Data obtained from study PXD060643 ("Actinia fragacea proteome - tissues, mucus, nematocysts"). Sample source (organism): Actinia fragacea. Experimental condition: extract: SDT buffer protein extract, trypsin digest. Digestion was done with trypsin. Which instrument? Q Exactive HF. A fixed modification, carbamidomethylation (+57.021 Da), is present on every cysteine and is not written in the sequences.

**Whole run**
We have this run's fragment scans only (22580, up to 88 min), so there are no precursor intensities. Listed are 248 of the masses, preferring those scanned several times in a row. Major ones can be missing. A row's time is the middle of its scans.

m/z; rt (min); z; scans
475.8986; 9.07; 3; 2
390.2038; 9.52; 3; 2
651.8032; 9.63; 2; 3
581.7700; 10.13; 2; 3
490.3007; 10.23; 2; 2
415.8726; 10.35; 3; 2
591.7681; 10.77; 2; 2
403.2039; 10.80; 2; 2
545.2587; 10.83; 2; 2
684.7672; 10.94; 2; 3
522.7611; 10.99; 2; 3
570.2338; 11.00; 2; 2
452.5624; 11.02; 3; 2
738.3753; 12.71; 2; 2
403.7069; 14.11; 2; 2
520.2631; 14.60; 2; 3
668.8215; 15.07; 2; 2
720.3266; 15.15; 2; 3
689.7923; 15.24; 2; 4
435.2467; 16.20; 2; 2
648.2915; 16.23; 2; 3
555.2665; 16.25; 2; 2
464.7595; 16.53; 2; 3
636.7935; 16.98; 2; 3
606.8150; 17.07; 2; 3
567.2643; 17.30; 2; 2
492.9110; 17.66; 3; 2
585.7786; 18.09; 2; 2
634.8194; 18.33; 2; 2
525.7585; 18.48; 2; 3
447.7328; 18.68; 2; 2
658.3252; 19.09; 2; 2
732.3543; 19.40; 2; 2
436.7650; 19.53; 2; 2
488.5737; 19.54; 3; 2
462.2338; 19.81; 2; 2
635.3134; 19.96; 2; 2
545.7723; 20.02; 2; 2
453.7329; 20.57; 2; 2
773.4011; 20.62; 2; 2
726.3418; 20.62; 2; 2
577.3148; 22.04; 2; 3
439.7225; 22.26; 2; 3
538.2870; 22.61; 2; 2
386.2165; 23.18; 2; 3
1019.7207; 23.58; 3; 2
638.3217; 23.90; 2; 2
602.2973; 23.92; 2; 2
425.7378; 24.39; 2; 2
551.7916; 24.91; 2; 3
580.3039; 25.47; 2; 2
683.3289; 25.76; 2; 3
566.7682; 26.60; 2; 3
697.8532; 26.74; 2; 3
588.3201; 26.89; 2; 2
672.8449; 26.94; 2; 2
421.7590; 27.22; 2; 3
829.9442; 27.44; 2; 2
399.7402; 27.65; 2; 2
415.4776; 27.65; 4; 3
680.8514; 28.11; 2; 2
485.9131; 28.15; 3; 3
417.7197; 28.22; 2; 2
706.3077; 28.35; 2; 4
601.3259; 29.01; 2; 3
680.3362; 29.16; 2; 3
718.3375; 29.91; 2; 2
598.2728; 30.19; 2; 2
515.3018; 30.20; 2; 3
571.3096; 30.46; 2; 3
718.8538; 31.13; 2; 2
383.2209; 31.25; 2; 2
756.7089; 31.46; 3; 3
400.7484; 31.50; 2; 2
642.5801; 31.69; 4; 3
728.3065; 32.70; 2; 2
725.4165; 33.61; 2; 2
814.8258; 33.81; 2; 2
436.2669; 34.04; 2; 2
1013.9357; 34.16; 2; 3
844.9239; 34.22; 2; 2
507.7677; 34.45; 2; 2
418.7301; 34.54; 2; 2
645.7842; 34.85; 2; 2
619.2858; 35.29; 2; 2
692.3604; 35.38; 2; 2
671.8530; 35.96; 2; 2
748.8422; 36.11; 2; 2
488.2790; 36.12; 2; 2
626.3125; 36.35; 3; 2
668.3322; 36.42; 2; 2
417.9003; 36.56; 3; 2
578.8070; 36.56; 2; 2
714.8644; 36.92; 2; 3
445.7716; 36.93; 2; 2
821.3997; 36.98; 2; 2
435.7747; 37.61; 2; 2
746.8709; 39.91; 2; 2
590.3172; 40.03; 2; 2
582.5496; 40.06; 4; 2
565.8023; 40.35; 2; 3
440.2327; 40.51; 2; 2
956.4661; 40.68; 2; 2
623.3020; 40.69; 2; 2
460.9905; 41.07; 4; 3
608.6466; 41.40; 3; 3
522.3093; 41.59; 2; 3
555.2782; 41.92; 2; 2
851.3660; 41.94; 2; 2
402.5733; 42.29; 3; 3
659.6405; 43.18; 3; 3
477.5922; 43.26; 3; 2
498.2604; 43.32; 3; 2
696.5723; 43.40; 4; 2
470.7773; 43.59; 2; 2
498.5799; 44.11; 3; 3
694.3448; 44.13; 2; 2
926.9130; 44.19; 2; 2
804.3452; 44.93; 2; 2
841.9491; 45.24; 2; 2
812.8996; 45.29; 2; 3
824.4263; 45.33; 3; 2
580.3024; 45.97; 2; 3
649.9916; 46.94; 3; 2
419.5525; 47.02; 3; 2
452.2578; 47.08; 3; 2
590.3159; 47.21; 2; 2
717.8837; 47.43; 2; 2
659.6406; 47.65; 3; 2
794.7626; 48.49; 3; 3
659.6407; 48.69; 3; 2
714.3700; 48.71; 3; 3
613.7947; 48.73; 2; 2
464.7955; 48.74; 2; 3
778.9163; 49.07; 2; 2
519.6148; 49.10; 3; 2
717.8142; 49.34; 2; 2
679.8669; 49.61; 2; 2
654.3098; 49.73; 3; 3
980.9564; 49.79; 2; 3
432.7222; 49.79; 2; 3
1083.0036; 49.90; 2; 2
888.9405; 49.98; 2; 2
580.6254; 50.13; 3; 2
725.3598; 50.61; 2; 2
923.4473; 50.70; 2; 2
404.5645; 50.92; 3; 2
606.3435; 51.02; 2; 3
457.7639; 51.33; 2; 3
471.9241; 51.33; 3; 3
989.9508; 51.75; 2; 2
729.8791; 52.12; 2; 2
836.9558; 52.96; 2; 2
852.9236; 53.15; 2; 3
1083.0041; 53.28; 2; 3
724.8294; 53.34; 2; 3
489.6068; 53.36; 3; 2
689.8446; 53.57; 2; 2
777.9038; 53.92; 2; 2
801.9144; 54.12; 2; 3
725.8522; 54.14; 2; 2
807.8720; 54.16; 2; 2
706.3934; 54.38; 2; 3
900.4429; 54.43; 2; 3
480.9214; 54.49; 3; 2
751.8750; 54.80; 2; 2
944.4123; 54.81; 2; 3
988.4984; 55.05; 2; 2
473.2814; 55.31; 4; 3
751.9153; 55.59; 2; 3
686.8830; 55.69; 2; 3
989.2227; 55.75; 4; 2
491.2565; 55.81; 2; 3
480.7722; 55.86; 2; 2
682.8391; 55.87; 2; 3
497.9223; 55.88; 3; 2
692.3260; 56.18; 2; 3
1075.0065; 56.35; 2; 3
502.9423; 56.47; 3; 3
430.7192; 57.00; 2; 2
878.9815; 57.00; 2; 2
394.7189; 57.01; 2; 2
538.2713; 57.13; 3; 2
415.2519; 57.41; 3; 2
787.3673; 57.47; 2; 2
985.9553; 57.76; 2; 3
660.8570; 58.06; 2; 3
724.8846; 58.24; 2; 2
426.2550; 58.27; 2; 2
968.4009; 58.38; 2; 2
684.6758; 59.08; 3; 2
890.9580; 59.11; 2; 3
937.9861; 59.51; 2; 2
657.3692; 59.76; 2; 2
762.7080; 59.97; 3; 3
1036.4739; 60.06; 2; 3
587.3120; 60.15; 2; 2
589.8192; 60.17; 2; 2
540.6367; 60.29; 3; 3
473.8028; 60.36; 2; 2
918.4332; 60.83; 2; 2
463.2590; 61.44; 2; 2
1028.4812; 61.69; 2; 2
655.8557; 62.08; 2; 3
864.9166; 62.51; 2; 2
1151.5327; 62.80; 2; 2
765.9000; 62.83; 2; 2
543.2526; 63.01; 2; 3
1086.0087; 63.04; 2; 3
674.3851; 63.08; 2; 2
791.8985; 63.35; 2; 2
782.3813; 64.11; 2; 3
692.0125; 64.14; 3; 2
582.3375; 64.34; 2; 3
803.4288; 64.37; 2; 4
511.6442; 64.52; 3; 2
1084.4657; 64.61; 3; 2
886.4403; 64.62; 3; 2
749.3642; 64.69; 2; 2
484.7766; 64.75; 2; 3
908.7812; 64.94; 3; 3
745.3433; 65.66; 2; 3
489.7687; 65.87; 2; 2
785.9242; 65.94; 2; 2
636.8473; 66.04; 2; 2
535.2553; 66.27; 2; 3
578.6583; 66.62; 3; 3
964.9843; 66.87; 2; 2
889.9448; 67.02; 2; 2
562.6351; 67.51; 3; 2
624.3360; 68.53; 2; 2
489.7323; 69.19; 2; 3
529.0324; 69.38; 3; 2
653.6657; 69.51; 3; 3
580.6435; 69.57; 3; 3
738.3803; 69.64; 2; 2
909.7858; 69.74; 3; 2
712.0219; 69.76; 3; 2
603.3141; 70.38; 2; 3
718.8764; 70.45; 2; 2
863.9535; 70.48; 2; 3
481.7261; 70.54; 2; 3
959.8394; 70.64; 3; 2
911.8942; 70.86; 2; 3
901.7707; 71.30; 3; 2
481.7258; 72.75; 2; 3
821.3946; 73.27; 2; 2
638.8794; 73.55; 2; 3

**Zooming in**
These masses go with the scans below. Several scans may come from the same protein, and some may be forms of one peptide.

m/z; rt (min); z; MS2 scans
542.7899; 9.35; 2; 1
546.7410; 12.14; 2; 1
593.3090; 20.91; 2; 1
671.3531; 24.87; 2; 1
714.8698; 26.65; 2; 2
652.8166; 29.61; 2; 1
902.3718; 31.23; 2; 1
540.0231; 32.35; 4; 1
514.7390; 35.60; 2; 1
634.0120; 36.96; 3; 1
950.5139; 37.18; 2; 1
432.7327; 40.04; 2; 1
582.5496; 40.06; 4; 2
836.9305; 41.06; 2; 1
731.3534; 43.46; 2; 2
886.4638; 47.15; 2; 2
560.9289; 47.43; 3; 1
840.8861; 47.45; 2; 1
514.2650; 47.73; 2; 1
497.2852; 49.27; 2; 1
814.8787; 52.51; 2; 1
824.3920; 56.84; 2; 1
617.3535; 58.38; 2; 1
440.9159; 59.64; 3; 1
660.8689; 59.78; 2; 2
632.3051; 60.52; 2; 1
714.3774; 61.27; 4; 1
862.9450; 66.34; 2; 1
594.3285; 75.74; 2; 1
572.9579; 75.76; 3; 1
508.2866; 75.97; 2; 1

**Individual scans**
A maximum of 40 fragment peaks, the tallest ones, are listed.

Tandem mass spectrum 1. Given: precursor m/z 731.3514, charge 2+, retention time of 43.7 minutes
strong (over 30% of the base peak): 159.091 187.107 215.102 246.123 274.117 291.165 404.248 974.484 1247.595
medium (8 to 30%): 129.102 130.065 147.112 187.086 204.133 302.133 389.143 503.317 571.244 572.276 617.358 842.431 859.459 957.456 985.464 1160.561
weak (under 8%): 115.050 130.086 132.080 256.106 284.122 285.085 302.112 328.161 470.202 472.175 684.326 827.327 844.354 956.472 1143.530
Ions assigned: [(129.102, "y1-H2O"), (130.086, "y1-NH3"), (147.112, "y1"), (159.091, "W immonium"), (187.107, "a2"), (204.133, "y2"), (215.102, "b2"), (246.123, "internal SW-CO"), (256.106, "internal SW-H2O"), (274.117, "internal SW"), (284.122, "b3-H2O"), (291.165, "y3"), (302.112, "internal WD"), (302.133, "b3"), (328.161, "internal NNV"), (389.143, "internal SWD"), (404.248, "y4"), (470.202, "b4-H2O"), (472.175, "internal DQNN"), (503.317, "y5"), (572.276, "y10-NH3(2+)"), (617.358, "y6"), (827.327, "b7-H2O"), (842.431, "y8-NH3"), (859.459, "y8"), (956.472, "y9-H2O"), (957.456, "y9-NH3"), (974.484, "y9"), (1143.530, "y10-NH3"), (1160.561, "y10"), (1247.595, "y11")]
Proposed peptide: DVSWDQNNVISGK
Estimated confidence: 99%

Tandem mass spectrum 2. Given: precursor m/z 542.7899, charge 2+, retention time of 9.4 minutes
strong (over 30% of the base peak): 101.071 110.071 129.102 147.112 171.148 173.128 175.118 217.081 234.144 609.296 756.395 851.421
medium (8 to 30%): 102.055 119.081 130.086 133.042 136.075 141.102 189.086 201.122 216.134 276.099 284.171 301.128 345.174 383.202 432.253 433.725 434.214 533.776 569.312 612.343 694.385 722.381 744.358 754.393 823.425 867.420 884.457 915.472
Ions assigned: [(102.055, "E immonium"), (129.102, "y1-H2O"), (130.086, "y1-NH3"), (147.112, "y1"), (216.134, "y2-H2O"), (234.144, "y2"), (345.174, "y3-H2O"), (383.202, "b3"), (533.776, "p-H2O(2+)"), (609.296, "b5"), (694.385, "a6"), (722.381, "b6"), (823.425, "a7"), (851.421, "b7")]
Proposed peptide: RPEPEIESK
Estimated confidence: 90%

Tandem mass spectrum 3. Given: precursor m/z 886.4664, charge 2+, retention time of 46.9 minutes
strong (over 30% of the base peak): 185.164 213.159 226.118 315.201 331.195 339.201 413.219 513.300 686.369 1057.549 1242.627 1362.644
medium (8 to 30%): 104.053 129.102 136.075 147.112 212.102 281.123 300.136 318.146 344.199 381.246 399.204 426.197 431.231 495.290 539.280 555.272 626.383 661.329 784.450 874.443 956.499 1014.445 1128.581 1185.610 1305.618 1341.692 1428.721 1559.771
Ions assigned: [(104.053, "M immonium"), (129.102, "y1-H2O"), (147.112, "y1"), (185.164, "a2"), (213.159, "b2"), (300.136, "internal MSV-H2O"), (315.201, "y3"), (318.146, "internal MSV"), (344.199, "b3"), (413.219, "b4-H2O"), (431.231, "b4"), (495.290, "y5-H2O"), (513.300, "y5"), (626.383, "y6"), (784.450, "y8"), (956.499, "y10"), (1057.549, "y11"), (1128.581, "y12"), (1185.610, "y13"), (1242.627, "y14"), (1341.692, "y15"), (1428.721, "y16"), (1559.771, "y17")]
Proposed peptide: VIMSVGGATGDGTLPTPAK
Estimated confidence: 99%
Likely interfering peptide: NPSLGGTCLNVGCIPSK, charge 2, m/z 887.43; its peaks: b2 212.102, y3 331.195, y6 661.329, y8 874.443, y12 1305.618, y13 1362.644

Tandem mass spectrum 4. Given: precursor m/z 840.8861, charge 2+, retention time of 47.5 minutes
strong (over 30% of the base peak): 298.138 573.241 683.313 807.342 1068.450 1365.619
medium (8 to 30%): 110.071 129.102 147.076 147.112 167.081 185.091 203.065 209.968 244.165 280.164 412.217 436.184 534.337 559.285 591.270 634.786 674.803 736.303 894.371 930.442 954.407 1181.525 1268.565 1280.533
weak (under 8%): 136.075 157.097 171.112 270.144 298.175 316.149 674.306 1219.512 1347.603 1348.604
Ions assigned: [(110.071, "H immonium"), (129.102, "y1-H2O"), (136.075, "Y immonium"), (147.112, "y1"), (157.097, "internal PS-CO"), (167.081, "internal PS-H2O"), (185.091, "internal PS"), (203.065, "b2"), (280.164, "internal SLP-H2O"), (298.138, "b3-H2O"), (298.175, "internal SLP"), (316.149, "b3"), (412.217, "internal PSLN"), (436.184, "y3"), (559.285, "internal PSLNF"), (573.241, "y4"), (591.270, "y9(2+)"), (634.786, "y10(2+)"), (674.306, "y11-H2O(2+)"), (674.803, "y11-NH3(2+)"), (683.313, "y11(2+)"), (736.303, "y5"), (807.342, "y6"), (954.407, "y7"), (1068.450, "y8"), (1181.525, "y9"), (1268.565, "y10"), (1347.603, "y11-H2O"), (1348.604, "y11-H2O 13C"), (1365.619, "y11")]
Proposed peptide: DSLPSLNFAYHCEK
Estimated confidence: 99%

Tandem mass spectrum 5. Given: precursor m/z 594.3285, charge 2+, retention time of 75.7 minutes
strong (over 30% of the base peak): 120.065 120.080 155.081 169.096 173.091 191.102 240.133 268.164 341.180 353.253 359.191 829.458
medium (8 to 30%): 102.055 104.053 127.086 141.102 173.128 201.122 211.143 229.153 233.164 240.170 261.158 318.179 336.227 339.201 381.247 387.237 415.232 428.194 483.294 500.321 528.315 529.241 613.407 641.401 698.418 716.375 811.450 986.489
Ions assigned: [(102.055, "y1-H2O"), (104.053, "M immonium"), (120.065, "y1"), (120.080, "F immonium"), (127.086, "a2"), (141.102, "internal PA-CO"), (155.081, "b2"), (169.096, "internal PA"), (173.091, "y2-H2O"), (191.102, "y2"), (211.143, "internal PL"), (233.164, "internal IF-CO"), (240.133, "internal PAA"), (240.170, "a3"), (261.158, "internal IF"), (268.164, "b3"), (318.179, "internal FIG"), (341.180, "y4-H2O"), (353.253, "a4"), (359.191, "y4"), (381.247, "b4"), (500.321, "a5"), (528.315, "b5"), (529.241, "y6-H2O"), (613.407, "a6"), (641.401, "b6"), (698.418, "b7"), (811.450, "b8-H2O"), (829.458, "b8")]
Proposed peptide: GPLIFIGMPAAT
Estimated confidence: 99%

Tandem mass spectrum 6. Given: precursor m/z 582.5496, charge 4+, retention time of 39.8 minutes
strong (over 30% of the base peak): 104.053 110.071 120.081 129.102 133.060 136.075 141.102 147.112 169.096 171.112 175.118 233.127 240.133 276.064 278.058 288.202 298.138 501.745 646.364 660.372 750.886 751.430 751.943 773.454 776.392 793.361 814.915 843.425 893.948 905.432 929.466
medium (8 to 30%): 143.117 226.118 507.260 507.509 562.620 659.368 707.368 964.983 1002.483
Ions assigned: [(104.053, "M immonium"), (110.071, "H immonium"), (120.081, "F immonium"), (136.075, "Y immonium"), (141.102, "internal PA-CO"), (143.117, "a2"), (169.096, "internal PA"), (171.112, "b2"), (175.118, "y1"), (240.133, "internal PAA"), (288.202, "y2"), (298.138, "internal PAE"), (507.260, "y20(4+)"), (507.509, "y20(4+) 13C"), (562.620, "y16(3+)"), (707.368, "y12(2+)"), (750.886, "y13(2+)"), (776.392, "p(3+)"), (814.915, "y15(2+)"), (843.425, "y16(2+)"), (893.948, "y17(2+)"), (929.466, "y18(2+)"), (964.983, "y19(2+)")]
Proposed peptide: IGMPAATGGASGAHFYRPPAELR
Estimated confidence: 90%

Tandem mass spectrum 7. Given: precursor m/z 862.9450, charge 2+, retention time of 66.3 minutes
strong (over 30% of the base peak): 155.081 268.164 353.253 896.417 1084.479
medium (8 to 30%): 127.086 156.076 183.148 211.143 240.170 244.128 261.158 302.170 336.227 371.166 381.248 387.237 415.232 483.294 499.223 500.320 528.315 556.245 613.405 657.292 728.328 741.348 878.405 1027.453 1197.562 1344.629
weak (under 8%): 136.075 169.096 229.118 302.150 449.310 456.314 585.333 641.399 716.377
Against scan 5, this peptide measures about 537.23 Da heavier. The peaks in common include scan 5's b2, b3, b4, b5 and b6. Shifted by that mass: that scan's y1 to 657.292 (y8 here), y2 to 728.328 (y9 here), y4 to 896.417 (y11 here).
Ions assigned: [(127.086, "a2"), (155.081, "b2"), (156.076, "y1"), (169.096, "internal PA"), (183.148, "internal PL-CO"), (211.143, "internal PL"), (240.170, "a3"), (244.128, "internal AAT"), (261.158, "internal IF"), (268.164, "b3"), (302.150, "internal IGM"), (353.253, "a4"), (371.166, "y4"), (381.248, "b4"), (499.223, "y6"), (500.320, "a5"), (528.315, "b5"), (556.245, "y7"), (613.405, "a6"), (641.399, "b6"), (657.292, "y8"), (728.328, "y9"), (878.405, "y11-H2O"), (896.417, "y11"), (1027.453, "y12"), (1084.479, "y13"), (1197.562, "y14"), (1344.629, "y15")]
Proposed peptide: GPLIFIGMPAATGGASGAH
Estimated confidence: 99%

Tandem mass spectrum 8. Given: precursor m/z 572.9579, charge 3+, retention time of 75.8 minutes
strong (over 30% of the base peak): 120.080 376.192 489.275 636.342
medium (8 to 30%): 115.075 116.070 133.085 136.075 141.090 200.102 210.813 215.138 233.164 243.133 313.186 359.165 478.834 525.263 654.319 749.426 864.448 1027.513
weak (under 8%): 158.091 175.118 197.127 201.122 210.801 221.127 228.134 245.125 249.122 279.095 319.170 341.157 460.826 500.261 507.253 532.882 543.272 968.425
Ions assigned: [(120.080, "F immonium"), (136.075, "Y immonium"), (158.091, "y1-NH3"), (175.118, "y1"), (200.102, "internal AQ"), (215.138, "a2"), (221.127, "internal TF-CO"), (228.134, "internal LGG"), (243.133, "b2"), (245.125, "y2-NH3"), (249.122, "internal TF"), (279.095, "internal YD"), (313.186, "internal LAQ"), (319.170, "y3"), (359.165, "y4-NH3"), (376.192, "y4"), (489.275, "y5"), (525.263, "b5-H2O"), (543.272, "b5"), (636.342, "y6"), (749.426, "y7"), (864.448, "y8"), (968.425, "b8"), (1027.513, "y9")]
Proposed peptide: ELAQTFYDLFLGGSR
Estimated confidence: 99%

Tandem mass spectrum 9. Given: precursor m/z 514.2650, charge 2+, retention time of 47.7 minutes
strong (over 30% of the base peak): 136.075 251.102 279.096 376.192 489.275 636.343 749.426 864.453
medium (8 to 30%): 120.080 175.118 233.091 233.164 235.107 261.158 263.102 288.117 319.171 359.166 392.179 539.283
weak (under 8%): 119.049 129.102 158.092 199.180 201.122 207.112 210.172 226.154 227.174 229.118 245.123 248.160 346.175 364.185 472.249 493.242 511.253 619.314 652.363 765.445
Against scan 8, this peptide measures about 689.34 Da lighter. The peaks in common include scan 8's y1, y3, y4, y5, y6, y7 and y8. Shifted by that mass: that scan's b8 to 279.096 (b2 here).
Ions assigned: [(120.080, "F immonium"), (136.075, "Y immonium"), (158.092, "y1-NH3"), (175.118, "y1"), (201.122, "internal DL-CO"), (229.118, "internal DL"), (233.164, "internal LF-CO"), (245.123, "y2-NH3"), (251.102, "a2"), (261.158, "internal LF"), (279.096, "b2"), (319.171, "y3"), (359.166, "y4-NH3"), (364.185, "a3"), (376.192, "y4"), (392.179, "b3"), (472.249, "y5-NH3"), (489.275, "y5"), (619.314, "y6-NH3"), (636.343, "y6"), (749.426, "y7"), (864.453, "y8")]
Proposed peptide: YDLFLGGSR
Estimated confidence: 99%

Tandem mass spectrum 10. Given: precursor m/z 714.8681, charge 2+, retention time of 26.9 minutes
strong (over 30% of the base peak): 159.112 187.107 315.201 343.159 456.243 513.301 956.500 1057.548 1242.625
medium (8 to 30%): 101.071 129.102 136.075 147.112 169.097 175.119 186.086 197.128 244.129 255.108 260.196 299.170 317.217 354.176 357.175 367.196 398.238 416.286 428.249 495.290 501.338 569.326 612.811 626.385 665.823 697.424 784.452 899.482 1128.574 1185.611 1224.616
Compared with scan 3, this peptide measures about 343.20 Da lighter. Recurring here: scan 3's y3, y5, y6, y8, y10, y11, y13 and y14.
Ions assigned: [(129.102, "y1-H2O"), (147.112, "y1"), (159.112, "a2"), (169.097, "b2-H2O"), (186.086, "internal GGA"), (187.107, "b2"), (244.129, "b3"), (315.201, "y3"), (354.176, "b5-H2O"), (367.196, "internal PTPA"), (398.238, "y4-H2O"), (495.290, "y5-H2O"), (513.301, "y5"), (612.811, "y14-H2O(2+)"), (626.385, "y6"), (784.452, "y8"), (899.482, "y9"), (956.500, "y10"), (1057.548, "y11"), (1185.611, "y13"), (1224.616, "y14-H2O"), (1242.625, "y14")]
Proposed peptide: SVGGATGDGTLPTPAK
Estimated confidence: 99%

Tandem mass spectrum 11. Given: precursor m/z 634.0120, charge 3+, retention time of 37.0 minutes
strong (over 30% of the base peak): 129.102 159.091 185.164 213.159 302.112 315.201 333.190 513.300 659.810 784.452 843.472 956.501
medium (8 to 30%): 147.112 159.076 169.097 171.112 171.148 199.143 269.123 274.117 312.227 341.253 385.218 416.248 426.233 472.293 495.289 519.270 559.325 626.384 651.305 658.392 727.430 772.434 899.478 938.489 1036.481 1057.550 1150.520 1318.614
Relative to scan 3, this peptide measures about 128.10 Da heavier. The peaks in common include scan 3's y1, y3, y5, y6, y8, y10 and y11. Moved by the same mass: that scan's b2 to 341.253 (b3 here), b3 to 472.293 (b4 here), b4 to 559.325 (b5 here).
Ions assigned: [(129.102, "y1-H2O"), (147.112, "y1"), (159.076, "internal TG"), (169.097, "internal PA"), (315.201, "y3"), (341.253, "b3"), (416.248, "y4"), (472.293, "b4"), (495.289, "y5-H2O"), (513.300, "y5"), (559.325, "b5"), (626.384, "y6"), (658.392, "b6"), (727.430, "y7"), (772.434, "b8"), (784.452, "y8"), (843.472, "b9"), (899.478, "y9"), (938.489, "y10-H2O"), (956.501, "y10"), (1057.550, "y11")]
Proposed peptide: KVIMSVGGATGDGTLPTPAK
Estimated confidence: 99%
Likely interfering peptide: VLVVGNPANTNCYITHK, charge 3, m/z 634.00; its peaks: b2 213.159, b3 312.227, y3 385.218, y8 1036.481, y9 1150.520, y11 1318.614

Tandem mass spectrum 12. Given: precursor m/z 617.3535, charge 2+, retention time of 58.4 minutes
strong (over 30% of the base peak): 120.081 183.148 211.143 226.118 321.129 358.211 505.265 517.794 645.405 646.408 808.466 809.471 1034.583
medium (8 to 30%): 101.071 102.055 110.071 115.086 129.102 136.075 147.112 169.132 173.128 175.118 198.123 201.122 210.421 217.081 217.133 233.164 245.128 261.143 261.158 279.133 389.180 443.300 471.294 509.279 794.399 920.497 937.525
Ions assigned: [(101.071, "Q immonium"), (120.081, "F immonium"), (136.075, "Y immonium"), (173.128, "a2"), (175.118, "y1"), (201.122, "b2"), (645.405, "y5"), (808.466, "y6")]
Proposed peptide: ISPQYPFLLR
Estimated confidence: 70%
Other possibilities: something unlisted, probability 30%

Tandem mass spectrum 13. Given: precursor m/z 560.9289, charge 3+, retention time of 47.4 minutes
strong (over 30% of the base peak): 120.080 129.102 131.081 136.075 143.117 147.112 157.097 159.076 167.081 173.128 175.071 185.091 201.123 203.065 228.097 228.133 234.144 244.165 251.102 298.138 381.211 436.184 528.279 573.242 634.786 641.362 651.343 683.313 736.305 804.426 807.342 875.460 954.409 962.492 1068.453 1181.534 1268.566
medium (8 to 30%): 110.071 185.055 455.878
The same neutral mass as scan 4, at another charge and at about the same time. Shared peaks include scan 4's y5, y6, y7, y8, y9, y10, y10(2+) and y11(2+).
Ions assigned: [(110.071, "H immonium"), (120.080, "F immonium"), (129.102, "y1-H2O"), (136.075, "Y immonium"), (147.112, "y1"), (157.097, "internal PS-CO"), (167.081, "internal PS-H2O"), (173.128, "internal SL-CO"), (175.071, "a2"), (185.055, "b2-H2O"), (185.091, "internal PS"), (201.123, "internal SL"), (203.065, "b2"), (228.133, "internal LN"), (298.138, "b3-H2O"), (436.184, "y3"), (455.878, "y11(3+)"), (573.242, "y4"), (634.786, "y10(2+)"), (683.313, "y11(2+)"), (736.305, "y5"), (807.342, "y6"), (954.409, "y7"), (1068.453, "y8"), (1181.534, "y9"), (1268.566, "y10")]
Proposed peptide: DSLPSLNFAYHCEK
Estimated confidence: 99%
Likely interfering peptide: ASSAYIFFSK, charge 2, m/z 560.79; its peaks: b2 159.076, y2 234.144, y3 381.211, y4 528.279, y5 641.362, y6 804.426, y7 875.460, y8 962.492

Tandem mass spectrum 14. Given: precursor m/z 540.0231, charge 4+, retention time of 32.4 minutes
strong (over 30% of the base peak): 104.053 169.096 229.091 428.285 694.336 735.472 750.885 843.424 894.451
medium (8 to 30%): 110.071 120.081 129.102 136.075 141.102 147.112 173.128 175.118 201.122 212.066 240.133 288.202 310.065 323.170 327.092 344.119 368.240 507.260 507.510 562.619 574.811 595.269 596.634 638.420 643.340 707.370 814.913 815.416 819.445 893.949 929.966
Compared with scan 6, the neutral mass is about 170.11 Da lighter. Recurring here: that scan's y2, y12(2+), y13(2+), y15(2+), y16(2+), y16(3+), y17(2+) and y20(4+).
Ions assigned: [(104.053, "M immonium"), (110.071, "H immonium"), (120.081, "F immonium"), (136.075, "Y immonium"), (175.118, "y1"), (240.133, "internal PAA"), (288.202, "y2"), (507.260, "y20(4+)"), (507.510, "y20(4+) 13C"), (562.619, "y16(3+)"), (574.811, "y9(2+)"), (643.340, "y10(2+)"), (707.370, "y12(2+)"), (750.885, "y13(2+)"), (814.913, "y15(2+)"), (815.416, "y15(2+) 13C"), (843.424, "y16(2+)"), (893.949, "y17(2+)"), (894.451, "y17(2+) 13C")]
Proposed peptide: MPAATGGASGAHFYRPPAELR
Estimated confidence: 90%

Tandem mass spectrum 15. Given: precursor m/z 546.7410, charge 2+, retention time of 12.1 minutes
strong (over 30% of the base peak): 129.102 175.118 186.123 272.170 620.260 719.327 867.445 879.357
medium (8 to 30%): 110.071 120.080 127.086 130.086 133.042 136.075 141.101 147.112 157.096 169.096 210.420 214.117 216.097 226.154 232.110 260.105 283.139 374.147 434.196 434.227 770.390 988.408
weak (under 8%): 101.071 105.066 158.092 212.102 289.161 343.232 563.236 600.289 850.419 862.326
Ions assigned: [(129.102, "internal VG-CO"), (133.042, "C(cam) immonium"), (157.096, "internal VG"), (158.092, "y1-NH3"), (175.118, "y1"), (186.123, "a2"), (214.117, "b2"), (232.110, "internal VC-CO"), (260.105, "internal VC"), (374.147, "b3"), (434.196, "y4"), (563.236, "y5"), (620.260, "y6"), (719.327, "y7"), (862.326, "y8-NH3"), (879.357, "y8")]
Proposed peptide: NVCVGESGDR
Estimated confidence: 99%

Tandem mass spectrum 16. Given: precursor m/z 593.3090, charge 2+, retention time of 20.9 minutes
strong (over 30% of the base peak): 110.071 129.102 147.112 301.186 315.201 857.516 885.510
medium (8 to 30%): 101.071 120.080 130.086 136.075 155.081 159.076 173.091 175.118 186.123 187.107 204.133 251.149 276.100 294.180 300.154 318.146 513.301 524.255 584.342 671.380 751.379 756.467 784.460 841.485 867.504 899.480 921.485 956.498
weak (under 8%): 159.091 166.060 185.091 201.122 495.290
Against scan 10, the neutral mass is about 243.12 Da lighter. The peaks in common include scan 10's y1, y3, y5, y8, y9 and y10.
Ions assigned: [(101.071, "a2"), (129.102, "y1-H2O"), (130.086, "y1-NH3"), (147.112, "y1"), (201.122, "y2-NH3"), (315.201, "y3"), (495.290, "y5-H2O"), (513.301, "y5"), (784.460, "y8"), (899.480, "y9"), (956.498, "y10")]
Proposed peptide: GATGDGTLPTPAK
Estimated confidence: 99%

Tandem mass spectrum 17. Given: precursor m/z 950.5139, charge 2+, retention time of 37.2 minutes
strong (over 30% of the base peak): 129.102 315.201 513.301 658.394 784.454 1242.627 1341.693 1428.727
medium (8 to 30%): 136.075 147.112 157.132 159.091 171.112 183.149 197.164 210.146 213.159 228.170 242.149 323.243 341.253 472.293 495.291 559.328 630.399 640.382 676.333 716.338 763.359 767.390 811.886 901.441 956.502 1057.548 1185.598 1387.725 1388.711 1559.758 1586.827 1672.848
Same neutral mass as scan 11, at another charge and at about the same time. Shared peaks include scan 11's b5, b6, y1, y3, y5, y8, y10 and y11.
Ions assigned: [(129.102, "y1-H2O"), (147.112, "y1"), (213.159, "internal VI"), (228.170, "b2"), (315.201, "y3"), (323.243, "b3-H2O"), (341.253, "b3"), (472.293, "b4"), (495.291, "y5-H2O"), (513.301, "y5"), (559.328, "b5"), (630.399, "a6"), (640.382, "b6-H2O"), (658.394, "b6"), (784.454, "y8"), (956.502, "y10"), (1057.548, "y11"), (1185.598, "y13"), (1242.627, "y14"), (1341.693, "y15"), (1387.725, "b15"), (1428.727, "y16"), (1559.758, "y17"), (1672.848, "y18")]
Proposed peptide: KVIMSVGGATGDGTLPTPAK
Estimated confidence: 99%

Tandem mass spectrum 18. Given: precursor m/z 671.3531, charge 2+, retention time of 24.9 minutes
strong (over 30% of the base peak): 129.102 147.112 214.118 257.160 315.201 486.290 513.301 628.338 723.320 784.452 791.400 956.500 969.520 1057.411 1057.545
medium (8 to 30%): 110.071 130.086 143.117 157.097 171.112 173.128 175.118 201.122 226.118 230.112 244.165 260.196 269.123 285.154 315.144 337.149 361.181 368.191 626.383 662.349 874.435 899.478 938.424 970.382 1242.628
Compared with scan 10, this peptide measures about 87.03 Da lighter. Recurring here: that scan's y3, y5, y6, y8, y9, y10, y11 and y14. Moved by the same mass: that scan's b3 to 157.097 (b2 here).
Ions assigned: [(129.102, "a2"), (130.086, "y1-NH3"), (147.112, "y1"), (157.097, "b2"), (201.122, "y2-NH3"), (214.118, "b3"), (230.112, "internal GAT"), (257.160, "a4"), (285.154, "b4"), (315.201, "y3"), (368.191, "b5-H2O"), (513.301, "y5"), (626.383, "y6"), (662.349, "p-H2O(2+)"), (784.452, "y8"), (899.478, "y9"), (956.500, "y10"), (1057.545, "y11"), (1242.628, "y14")]
Proposed peptide: VGGATGDGTLPTPAK
Estimated confidence: 99%

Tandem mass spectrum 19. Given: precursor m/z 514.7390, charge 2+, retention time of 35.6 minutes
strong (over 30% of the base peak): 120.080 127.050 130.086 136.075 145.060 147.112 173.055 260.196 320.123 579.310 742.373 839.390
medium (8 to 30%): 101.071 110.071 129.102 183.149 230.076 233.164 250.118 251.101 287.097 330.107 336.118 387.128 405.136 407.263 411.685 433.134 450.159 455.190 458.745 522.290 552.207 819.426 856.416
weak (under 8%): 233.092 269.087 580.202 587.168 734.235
Ions assigned: [(120.080, "F immonium"), (129.102, "y1-H2O"), (130.086, "y1-NH3"), (136.075, "Y immonium"), (145.060, "a2"), (147.112, "y1"), (173.055, "b2"), (230.076, "internal DN"), (260.196, "y2"), (269.087, "b3-H2O"), (287.097, "b3"), (320.123, "internal GDF"), (336.118, "internal YGD"), (407.263, "y3"), (433.134, "b4-NH3"), (450.159, "b4"), (522.290, "y4"), (579.310, "y5"), (742.373, "y6"), (839.390, "y7-NH3"), (856.416, "y7")]
Proposed peptide: GDNYGDFIK
Estimated confidence: 99%

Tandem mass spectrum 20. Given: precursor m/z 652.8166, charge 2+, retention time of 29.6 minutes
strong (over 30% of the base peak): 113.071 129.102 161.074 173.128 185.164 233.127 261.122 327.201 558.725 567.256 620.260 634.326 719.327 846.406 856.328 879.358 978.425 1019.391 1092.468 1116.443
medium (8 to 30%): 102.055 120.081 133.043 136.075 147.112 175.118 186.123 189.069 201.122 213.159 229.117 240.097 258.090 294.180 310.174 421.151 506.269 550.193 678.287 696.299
Against scan 15, the neutral mass is about 212.15 Da heavier. The peaks in common include scan 15's y1, y6, y7 and y8.
Ions assigned: [(102.055, "E immonium"), (133.043, "C(cam) immonium"), (175.118, "y1"), (185.164, "a2"), (213.159, "b2"), (310.174, "b3-NH3"), (327.201, "b3"), (620.260, "y6"), (719.327, "y7"), (879.358, "y8"), (978.425, "y9"), (1092.468, "y10")]
Proposed peptide: VLNVCVGESGDR
Estimated confidence: 99%

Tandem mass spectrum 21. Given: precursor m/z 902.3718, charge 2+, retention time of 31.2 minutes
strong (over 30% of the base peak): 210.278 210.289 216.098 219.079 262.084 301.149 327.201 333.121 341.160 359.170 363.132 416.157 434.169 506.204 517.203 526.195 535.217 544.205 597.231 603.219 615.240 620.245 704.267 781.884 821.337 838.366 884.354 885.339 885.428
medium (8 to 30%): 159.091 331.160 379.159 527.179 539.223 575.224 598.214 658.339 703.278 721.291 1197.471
Ions assigned: none
Proposed peptide: unidentified

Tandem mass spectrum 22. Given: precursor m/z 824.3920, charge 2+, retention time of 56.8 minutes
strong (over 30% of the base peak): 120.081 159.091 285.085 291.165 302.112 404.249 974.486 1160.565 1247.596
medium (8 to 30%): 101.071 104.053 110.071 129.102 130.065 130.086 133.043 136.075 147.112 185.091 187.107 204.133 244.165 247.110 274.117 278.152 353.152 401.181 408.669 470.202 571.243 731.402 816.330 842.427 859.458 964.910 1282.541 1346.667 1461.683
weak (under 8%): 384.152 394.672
Compared with scan 1, this peptide measures about 186.08 Da heavier. Shared peaks include scan 1's y1, y2, y3, y4, y8, y9, y10 and y11. Shifted by that mass: that scan's b2 to 401.181 (b3 here).
Ions assigned: [(101.071, "Q immonium"), (129.102, "y1-H2O"), (130.086, "y1-NH3"), (147.112, "y1"), (159.091, "W immonium"), (187.107, "y2-NH3"), (204.133, "y2"), (274.117, "a2"), (291.165, "y3"), (302.112, "b2"), (401.181, "b3"), (404.249, "y4"), (470.202, "b4-H2O"), (731.402, "y7"), (842.427, "y8-NH3"), (859.458, "y8"), (974.486, "y9"), (1160.565, "y10"), (1247.596, "y11"), (1346.667, "y12"), (1461.683, "y13")]
Proposed peptide: WDVSWDQNNVISGK
Estimated confidence: 99%

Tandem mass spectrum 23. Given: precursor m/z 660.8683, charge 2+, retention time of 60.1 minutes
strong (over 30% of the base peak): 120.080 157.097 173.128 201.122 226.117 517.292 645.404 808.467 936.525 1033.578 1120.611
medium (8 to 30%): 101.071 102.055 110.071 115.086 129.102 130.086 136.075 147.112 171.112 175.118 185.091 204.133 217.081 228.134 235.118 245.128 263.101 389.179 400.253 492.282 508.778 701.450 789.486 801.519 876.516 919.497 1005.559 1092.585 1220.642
Ions assigned: [(101.071, "Q immonium"), (120.080, "F immonium"), (136.075, "Y immonium"), (157.097, "internal SP-CO"), (173.128, "a2"), (175.118, "y1"), (185.091, "internal SP"), (201.122, "b2"), (226.117, "internal PQ"), (245.128, "internal PF"), (389.179, "internal PQY"), (508.778, "y8-NH3(2+)"), (517.292, "y8(2+)"), (645.404, "y5"), (808.467, "y6"), (919.497, "y7-NH3"), (936.525, "y7"), (1033.578, "y8"), (1120.611, "y9")]
Proposed peptide: SISPQYPFLLR
Estimated confidence: 99%

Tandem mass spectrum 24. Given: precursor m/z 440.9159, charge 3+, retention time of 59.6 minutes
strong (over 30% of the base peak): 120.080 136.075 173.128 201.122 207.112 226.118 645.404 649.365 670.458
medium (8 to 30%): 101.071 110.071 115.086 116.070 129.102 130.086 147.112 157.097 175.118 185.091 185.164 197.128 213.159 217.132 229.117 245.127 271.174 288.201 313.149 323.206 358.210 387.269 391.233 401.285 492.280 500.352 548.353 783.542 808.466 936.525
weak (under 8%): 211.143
The same neutral mass as scan 23, at another charge and at about the same time. The peaks in common include scan 23's b2, y1, y5, y6 and y7.
Ions assigned: [(101.071, "Q immonium"), (120.080, "F immonium"), (136.075, "Y immonium"), (157.097, "internal SP-CO"), (173.128, "a2"), (175.118, "y1"), (185.091, "internal SP"), (201.122, "b2"), (217.132, "internal PF-CO"), (226.118, "internal PQ"), (245.127, "internal PF"), (271.174, "y2-NH3"), (288.201, "y2"), (313.149, "internal SPQ"), (323.206, "y5(2+)"), (358.210, "internal PFL"), (401.285, "y3"), (548.353, "y4"), (645.404, "y5"), (808.466, "y6"), (936.525, "y7")]
Proposed peptide: SISPQYPFLLR
Estimated confidence: 99%

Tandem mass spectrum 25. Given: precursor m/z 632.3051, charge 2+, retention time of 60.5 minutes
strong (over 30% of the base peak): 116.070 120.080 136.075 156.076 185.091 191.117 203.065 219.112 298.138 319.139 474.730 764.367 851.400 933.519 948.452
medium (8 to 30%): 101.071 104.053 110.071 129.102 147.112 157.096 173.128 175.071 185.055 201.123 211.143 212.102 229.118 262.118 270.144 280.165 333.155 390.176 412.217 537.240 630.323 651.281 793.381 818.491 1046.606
Against scan 4, the neutral mass is about 417.16 Da lighter. The peaks in common include scan 4's b2. Moved by the same mass: scan 4's y4 to 156.076 (y1 here), y5 to 319.139 (y2 here), y6 to 390.176 (y3 here), y7 to 537.240 (y4 here), y8 to 651.281 (y5 here).
Ions assigned: [(110.071, "H immonium"), (120.080, "F immonium"), (136.075, "Y immonium"), (156.076, "y1"), (157.096, "internal PS-CO"), (173.128, "internal SL-CO"), (175.071, "a2"), (185.055, "b2-H2O"), (185.091, "internal PS"), (191.117, "internal FA-CO"), (201.123, "internal SL"), (203.065, "b2"), (211.143, "internal LP"), (219.112, "internal FA"), (262.118, "internal NF"), (298.138, "b3-H2O"), (319.139, "y2"), (333.155, "internal NFA"), (390.176, "y3"), (412.217, "internal PSLN"), (474.730, "y8(2+)"), (537.240, "y4"), (630.323, "internal PSLNFA"), (651.281, "y5"), (764.367, "y6"), (851.400, "y7"), (948.452, "y8")]
Proposed peptide: DSLPSLNFAYH
Estimated confidence: 99%

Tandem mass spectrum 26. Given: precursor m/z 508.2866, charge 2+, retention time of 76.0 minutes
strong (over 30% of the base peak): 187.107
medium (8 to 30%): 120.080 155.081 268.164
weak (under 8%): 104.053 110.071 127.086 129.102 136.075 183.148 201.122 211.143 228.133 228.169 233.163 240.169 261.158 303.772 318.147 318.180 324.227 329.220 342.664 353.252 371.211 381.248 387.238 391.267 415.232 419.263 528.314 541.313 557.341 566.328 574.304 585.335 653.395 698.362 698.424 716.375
Against scan 5, this peptide measures about 172.08 Da lighter. The peaks in common include that scan's b2, b3, b4, b5 and b7. Moved by the same mass: that scan's y4 to 187.107 (y2 here).
Ions assigned: [(104.053, "M immonium"), (120.080, "F immonium"), (127.086, "a2"), (155.081, "b2"), (183.148, "internal PL-CO"), (187.107, "y2"), (211.143, "internal PL"), (233.163, "internal IF-CO"), (240.169, "a3"), (261.158, "internal IF"), (268.164, "b3"), (318.147, "y3"), (318.180, "internal FIG"), (324.227, "internal PLI"), (353.252, "a4"), (381.248, "b4"), (528.314, "b5"), (698.424, "b7")]
Proposed peptide: GPLIFIGMPA
Estimated confidence: 99%

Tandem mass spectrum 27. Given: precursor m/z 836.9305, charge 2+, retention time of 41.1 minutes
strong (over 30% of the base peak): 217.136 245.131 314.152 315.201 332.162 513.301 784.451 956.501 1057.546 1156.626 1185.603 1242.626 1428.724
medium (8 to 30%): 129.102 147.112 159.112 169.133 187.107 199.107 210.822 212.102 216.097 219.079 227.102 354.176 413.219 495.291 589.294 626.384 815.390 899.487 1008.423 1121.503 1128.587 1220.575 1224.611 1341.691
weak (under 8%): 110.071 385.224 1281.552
Compared with scan 3, the neutral mass is about 99.07 Da lighter. Recurring here: scan 3's y8, y10, y11, y12, y13, y14, y15 and y16. Moved by the same mass: that scan's b3 to 245.131 (b2 here), b4 to 332.162 (b3 here).
Ions assigned: [(129.102, "y1-H2O"), (147.112, "y1"), (159.112, "internal SV-CO"), (187.107, "internal SV"), (199.107, "internal PT"), (217.136, "a2"), (219.079, "internal MS"), (245.131, "b2"), (314.152, "b3-H2O"), (315.201, "y3"), (332.162, "b3"), (413.219, "b4-H2O"), (495.291, "y5-H2O"), (513.301, "y5"), (626.384, "y6"), (784.451, "y8"), (899.487, "y9"), (956.501, "y10"), (1057.546, "y11"), (1128.587, "y12"), (1185.603, "y13"), (1224.611, "y14-H2O"), (1242.626, "y14"), (1341.691, "y15"), (1428.724, "y16")]
Proposed peptide: IMSVGGATGDGTLPTPAK
Estimated confidence: 99%

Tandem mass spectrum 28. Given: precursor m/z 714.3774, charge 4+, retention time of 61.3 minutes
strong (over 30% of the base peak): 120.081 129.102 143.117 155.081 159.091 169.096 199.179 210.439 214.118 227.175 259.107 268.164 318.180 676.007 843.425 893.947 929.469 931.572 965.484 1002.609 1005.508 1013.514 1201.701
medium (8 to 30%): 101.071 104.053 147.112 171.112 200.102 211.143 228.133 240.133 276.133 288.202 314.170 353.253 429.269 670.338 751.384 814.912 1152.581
Relative to scan 6, this peptide measures about 527.31 Da heavier. Shared peaks include that scan's y2, y15(2+), y16(2+), y17(2+) and y18(2+).
Ions assigned: [(104.053, "M immonium"), (120.081, "F immonium"), (143.117, "internal IG-CO"), (155.081, "b2"), (169.096, "internal PA"), (171.112, "internal IG"), (199.179, "internal LI-CO"), (211.143, "internal PL"), (227.175, "internal LI"), (240.133, "internal PAA"), (268.164, "b3"), (288.202, "y2"), (314.170, "internal AEL"), (318.180, "internal FIG"), (670.338, "y11-NH3(2+)"), (676.007, "y20(3+)"), (814.912, "y15(2+)"), (843.425, "y16(2+)"), (893.947, "y17(2+)"), (929.469, "y18(2+)"), (1013.514, "y20(2+)")]
Proposed peptide: GPLIFIGMPAATGGASGAHFYRPPAELR
Estimated confidence: 90%

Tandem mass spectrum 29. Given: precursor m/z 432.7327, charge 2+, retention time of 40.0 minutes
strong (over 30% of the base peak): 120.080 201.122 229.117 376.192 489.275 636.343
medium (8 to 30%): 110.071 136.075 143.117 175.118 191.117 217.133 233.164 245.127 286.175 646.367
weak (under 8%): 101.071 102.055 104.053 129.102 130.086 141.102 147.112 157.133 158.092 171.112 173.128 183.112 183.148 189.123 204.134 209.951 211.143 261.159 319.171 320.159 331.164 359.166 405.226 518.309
Compared with scan 9, the neutral mass is about 163.06 Da lighter. The peaks in common include that scan's y1, y3 and y6. Shifted by that mass: that scan's b3 to 229.117 (b2 here).
Ions assigned: [(120.080, "F immonium"), (143.117, "internal LG-CO"), (158.092, "y1-NH3"), (171.112, "internal LG"), (175.118, "y1"), (201.122, "a2"), (229.117, "b2"), (233.164, "internal LF-CO"), (261.159, "internal LF"), (319.171, "y3"), (359.166, "y4-NH3"), (636.343, "y6")]
Proposed peptide: DLFLGGSR
Estimated confidence: 99%

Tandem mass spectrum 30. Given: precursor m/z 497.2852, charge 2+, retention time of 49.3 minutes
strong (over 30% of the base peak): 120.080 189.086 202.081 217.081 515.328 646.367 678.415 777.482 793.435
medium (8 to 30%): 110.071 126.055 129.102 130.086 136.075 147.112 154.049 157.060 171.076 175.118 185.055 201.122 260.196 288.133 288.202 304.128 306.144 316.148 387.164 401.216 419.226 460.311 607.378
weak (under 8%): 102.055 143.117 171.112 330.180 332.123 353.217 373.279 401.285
Ions assigned: [(102.055, "E immonium"), (120.080, "F immonium"), (129.102, "y1-H2O"), (130.086, "y1-NH3"), (143.117, "internal VA-CO"), (147.112, "y1"), (171.112, "internal VA"), (189.086, "a2"), (201.122, "internal SL"), (217.081, "b2"), (260.196, "y2"), (288.133, "internal AFS-H2O"), (306.144, "internal AFS"), (316.148, "b3"), (373.279, "y3"), (419.226, "internal AFSL"), (460.311, "y4"), (607.378, "y5"), (678.415, "y6"), (777.482, "y7")]
Proposed peptide: SEVAFSLLK
Estimated confidence: 99%

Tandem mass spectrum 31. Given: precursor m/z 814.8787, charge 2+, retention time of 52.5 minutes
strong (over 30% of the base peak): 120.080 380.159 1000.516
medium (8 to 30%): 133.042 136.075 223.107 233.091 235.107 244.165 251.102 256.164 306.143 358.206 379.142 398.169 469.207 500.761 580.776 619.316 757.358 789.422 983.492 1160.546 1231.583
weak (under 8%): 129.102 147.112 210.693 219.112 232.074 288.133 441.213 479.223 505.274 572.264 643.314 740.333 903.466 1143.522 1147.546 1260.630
Ions assigned: [(120.080, "F immonium"), (129.102, "y1-H2O"), (133.042, "C(cam) immonium"), (136.075, "Y immonium"), (147.112, "y1"), (219.112, "internal FA"), (223.107, "a2"), (232.074, "internal AC"), (233.091, "b2-H2O"), (235.107, "internal SF"), (244.165, "y2"), (251.102, "b2"), (288.133, "internal SFA-H2O"), (306.143, "internal SFA"), (358.206, "y3"), (379.142, "internal FAC"), (380.159, "b3-H2O"), (398.169, "b3"), (441.213, "a4"), (469.207, "b4"), (500.761, "y9(2+)"), (505.274, "y4"), (572.264, "y10-NH3(2+)"), (580.776, "y10(2+)"), (619.316, "y5"), (643.314, "internal PNGLNF"), (789.422, "y7"), (903.466, "y8"), (983.492, "y9-NH3"), (1000.516, "y9"), (1143.522, "y10-NH3"), (1160.546, "y10"), (1231.583, "y11")]
Proposed peptide: YSFACPNGLNFNPK
Estimated confidence: 99%

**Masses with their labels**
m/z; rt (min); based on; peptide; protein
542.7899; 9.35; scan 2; RPEPEIESK; Uncharacterized protein LOC116297760 (A0A6P8I283)
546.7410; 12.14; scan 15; NVCVGESGDR; Large ribosomal subunit protein uL5 (A0A6P8HRE4)
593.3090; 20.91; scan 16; GATGDGTLPTPAK; chitinase (A0A6P8J0J2)
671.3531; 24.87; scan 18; VGGATGDGTLPTPAK; chitinase (A0A6P8J0J2)
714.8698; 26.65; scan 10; SVGGATGDGTLPTPAK; chitinase (A0A6P8J0J2)
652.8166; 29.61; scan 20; VLNVCVGESGDR; Large ribosomal subunit protein uL5 (A0A6P8HRE4)
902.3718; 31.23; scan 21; unknown; -
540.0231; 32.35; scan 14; MPAATGGASGAHFYRPPAELR; chitinase (A0A6P8J0J2)
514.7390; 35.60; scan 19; GDNYGDFIK; chitinase (A0A6P8J0J2)
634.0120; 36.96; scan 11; KVIMSVGGATGDGTLPTPAK; chitinase (A0A6P8J0J2)
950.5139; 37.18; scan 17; KVIMSVGGATGDGTLPTPAK; chitinase (A0A6P8J0J2)
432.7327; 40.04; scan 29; DLFLGGSR; chitinase (A0A6P8J0J2)
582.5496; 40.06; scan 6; IGMPAATGGASGAHFYRPPAELR; chitinase (A0A6P8J0J2)
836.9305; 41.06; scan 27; IMSVGGATGDGTLPTPAK; chitinase (A0A6P8J0J2)
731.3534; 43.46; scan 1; DVSWDQNNVISGK; chitinase (A0A6P8J0J2)
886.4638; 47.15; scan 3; VIMSVGGATGDGTLPTPAK; chitinase (A0A6P8J0J2)
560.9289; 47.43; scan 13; DSLPSLNFAYHCEK; chitinase (A0A6P8J0J2)
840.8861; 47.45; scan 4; DSLPSLNFAYHCEK; chitinase (A0A6P8J0J2)
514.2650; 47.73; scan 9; YDLFLGGSR; chitinase (A0A6P8J0J2)
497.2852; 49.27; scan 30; SEVAFSLLK; chitinase (A0A6P8J0J2)
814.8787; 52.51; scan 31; YSFACPNGLNFNPK; chitinase (A0A6P8J0J2)
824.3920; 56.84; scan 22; WDVSWDQNNVISGK; chitinase (A0A6P8J0J2)
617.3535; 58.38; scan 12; ISPQYPFLLR (uncertain); chitinase (A0A6P8J0J2), if the peptide is right
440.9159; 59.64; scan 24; SISPQYPFLLR; chitinase (A0A6P8J0J2)
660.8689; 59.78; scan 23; SISPQYPFLLR; chitinase (A0A6P8J0J2)
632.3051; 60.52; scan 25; DSLPSLNFAYH; chitinase (A0A6P8J0J2)
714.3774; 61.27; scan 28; GPLIFIGMPAATGGASGAHFYRPPAELR; chitinase (A0A6P8J0J2)
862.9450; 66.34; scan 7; GPLIFIGMPAATGGASGAH; chitinase (A0A6P8J0J2)
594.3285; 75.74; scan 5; GPLIFIGMPAAT; chitinase (A0A6P8J0J2)
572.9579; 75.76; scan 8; ELAQTFYDLFLGGSR; chitinase (A0A6P8J0J2)
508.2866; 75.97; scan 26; GPLIFIGMPA; chitinase (A0A6P8J0J2)

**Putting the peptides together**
- Scans 1, 3, 4, 5, 6, 7, 8, 9, 10, 11, 13, 14, 16, 17, 18, 19, 22, 23, 24, 25, 26, 27, 28, 29, 30 and 31: 23 peptides of chitinase (LOC116307000, A0A6P8J0J2, Actinia tenebrosa). These scans cover residues 78-102, 119-138, 141-155, 182-190, 272-299, 317-330, 333-341 and 405-418 of its 430 residues. Scan 12 may belong here too.
- Scans 15 and 20: 2 peptides of Large ribosomal subunit protein uL5 (LOC116292139, A0A6P8HRE4, Actinia tenebrosa). These scans cover residues 19-30 of its 175 residues.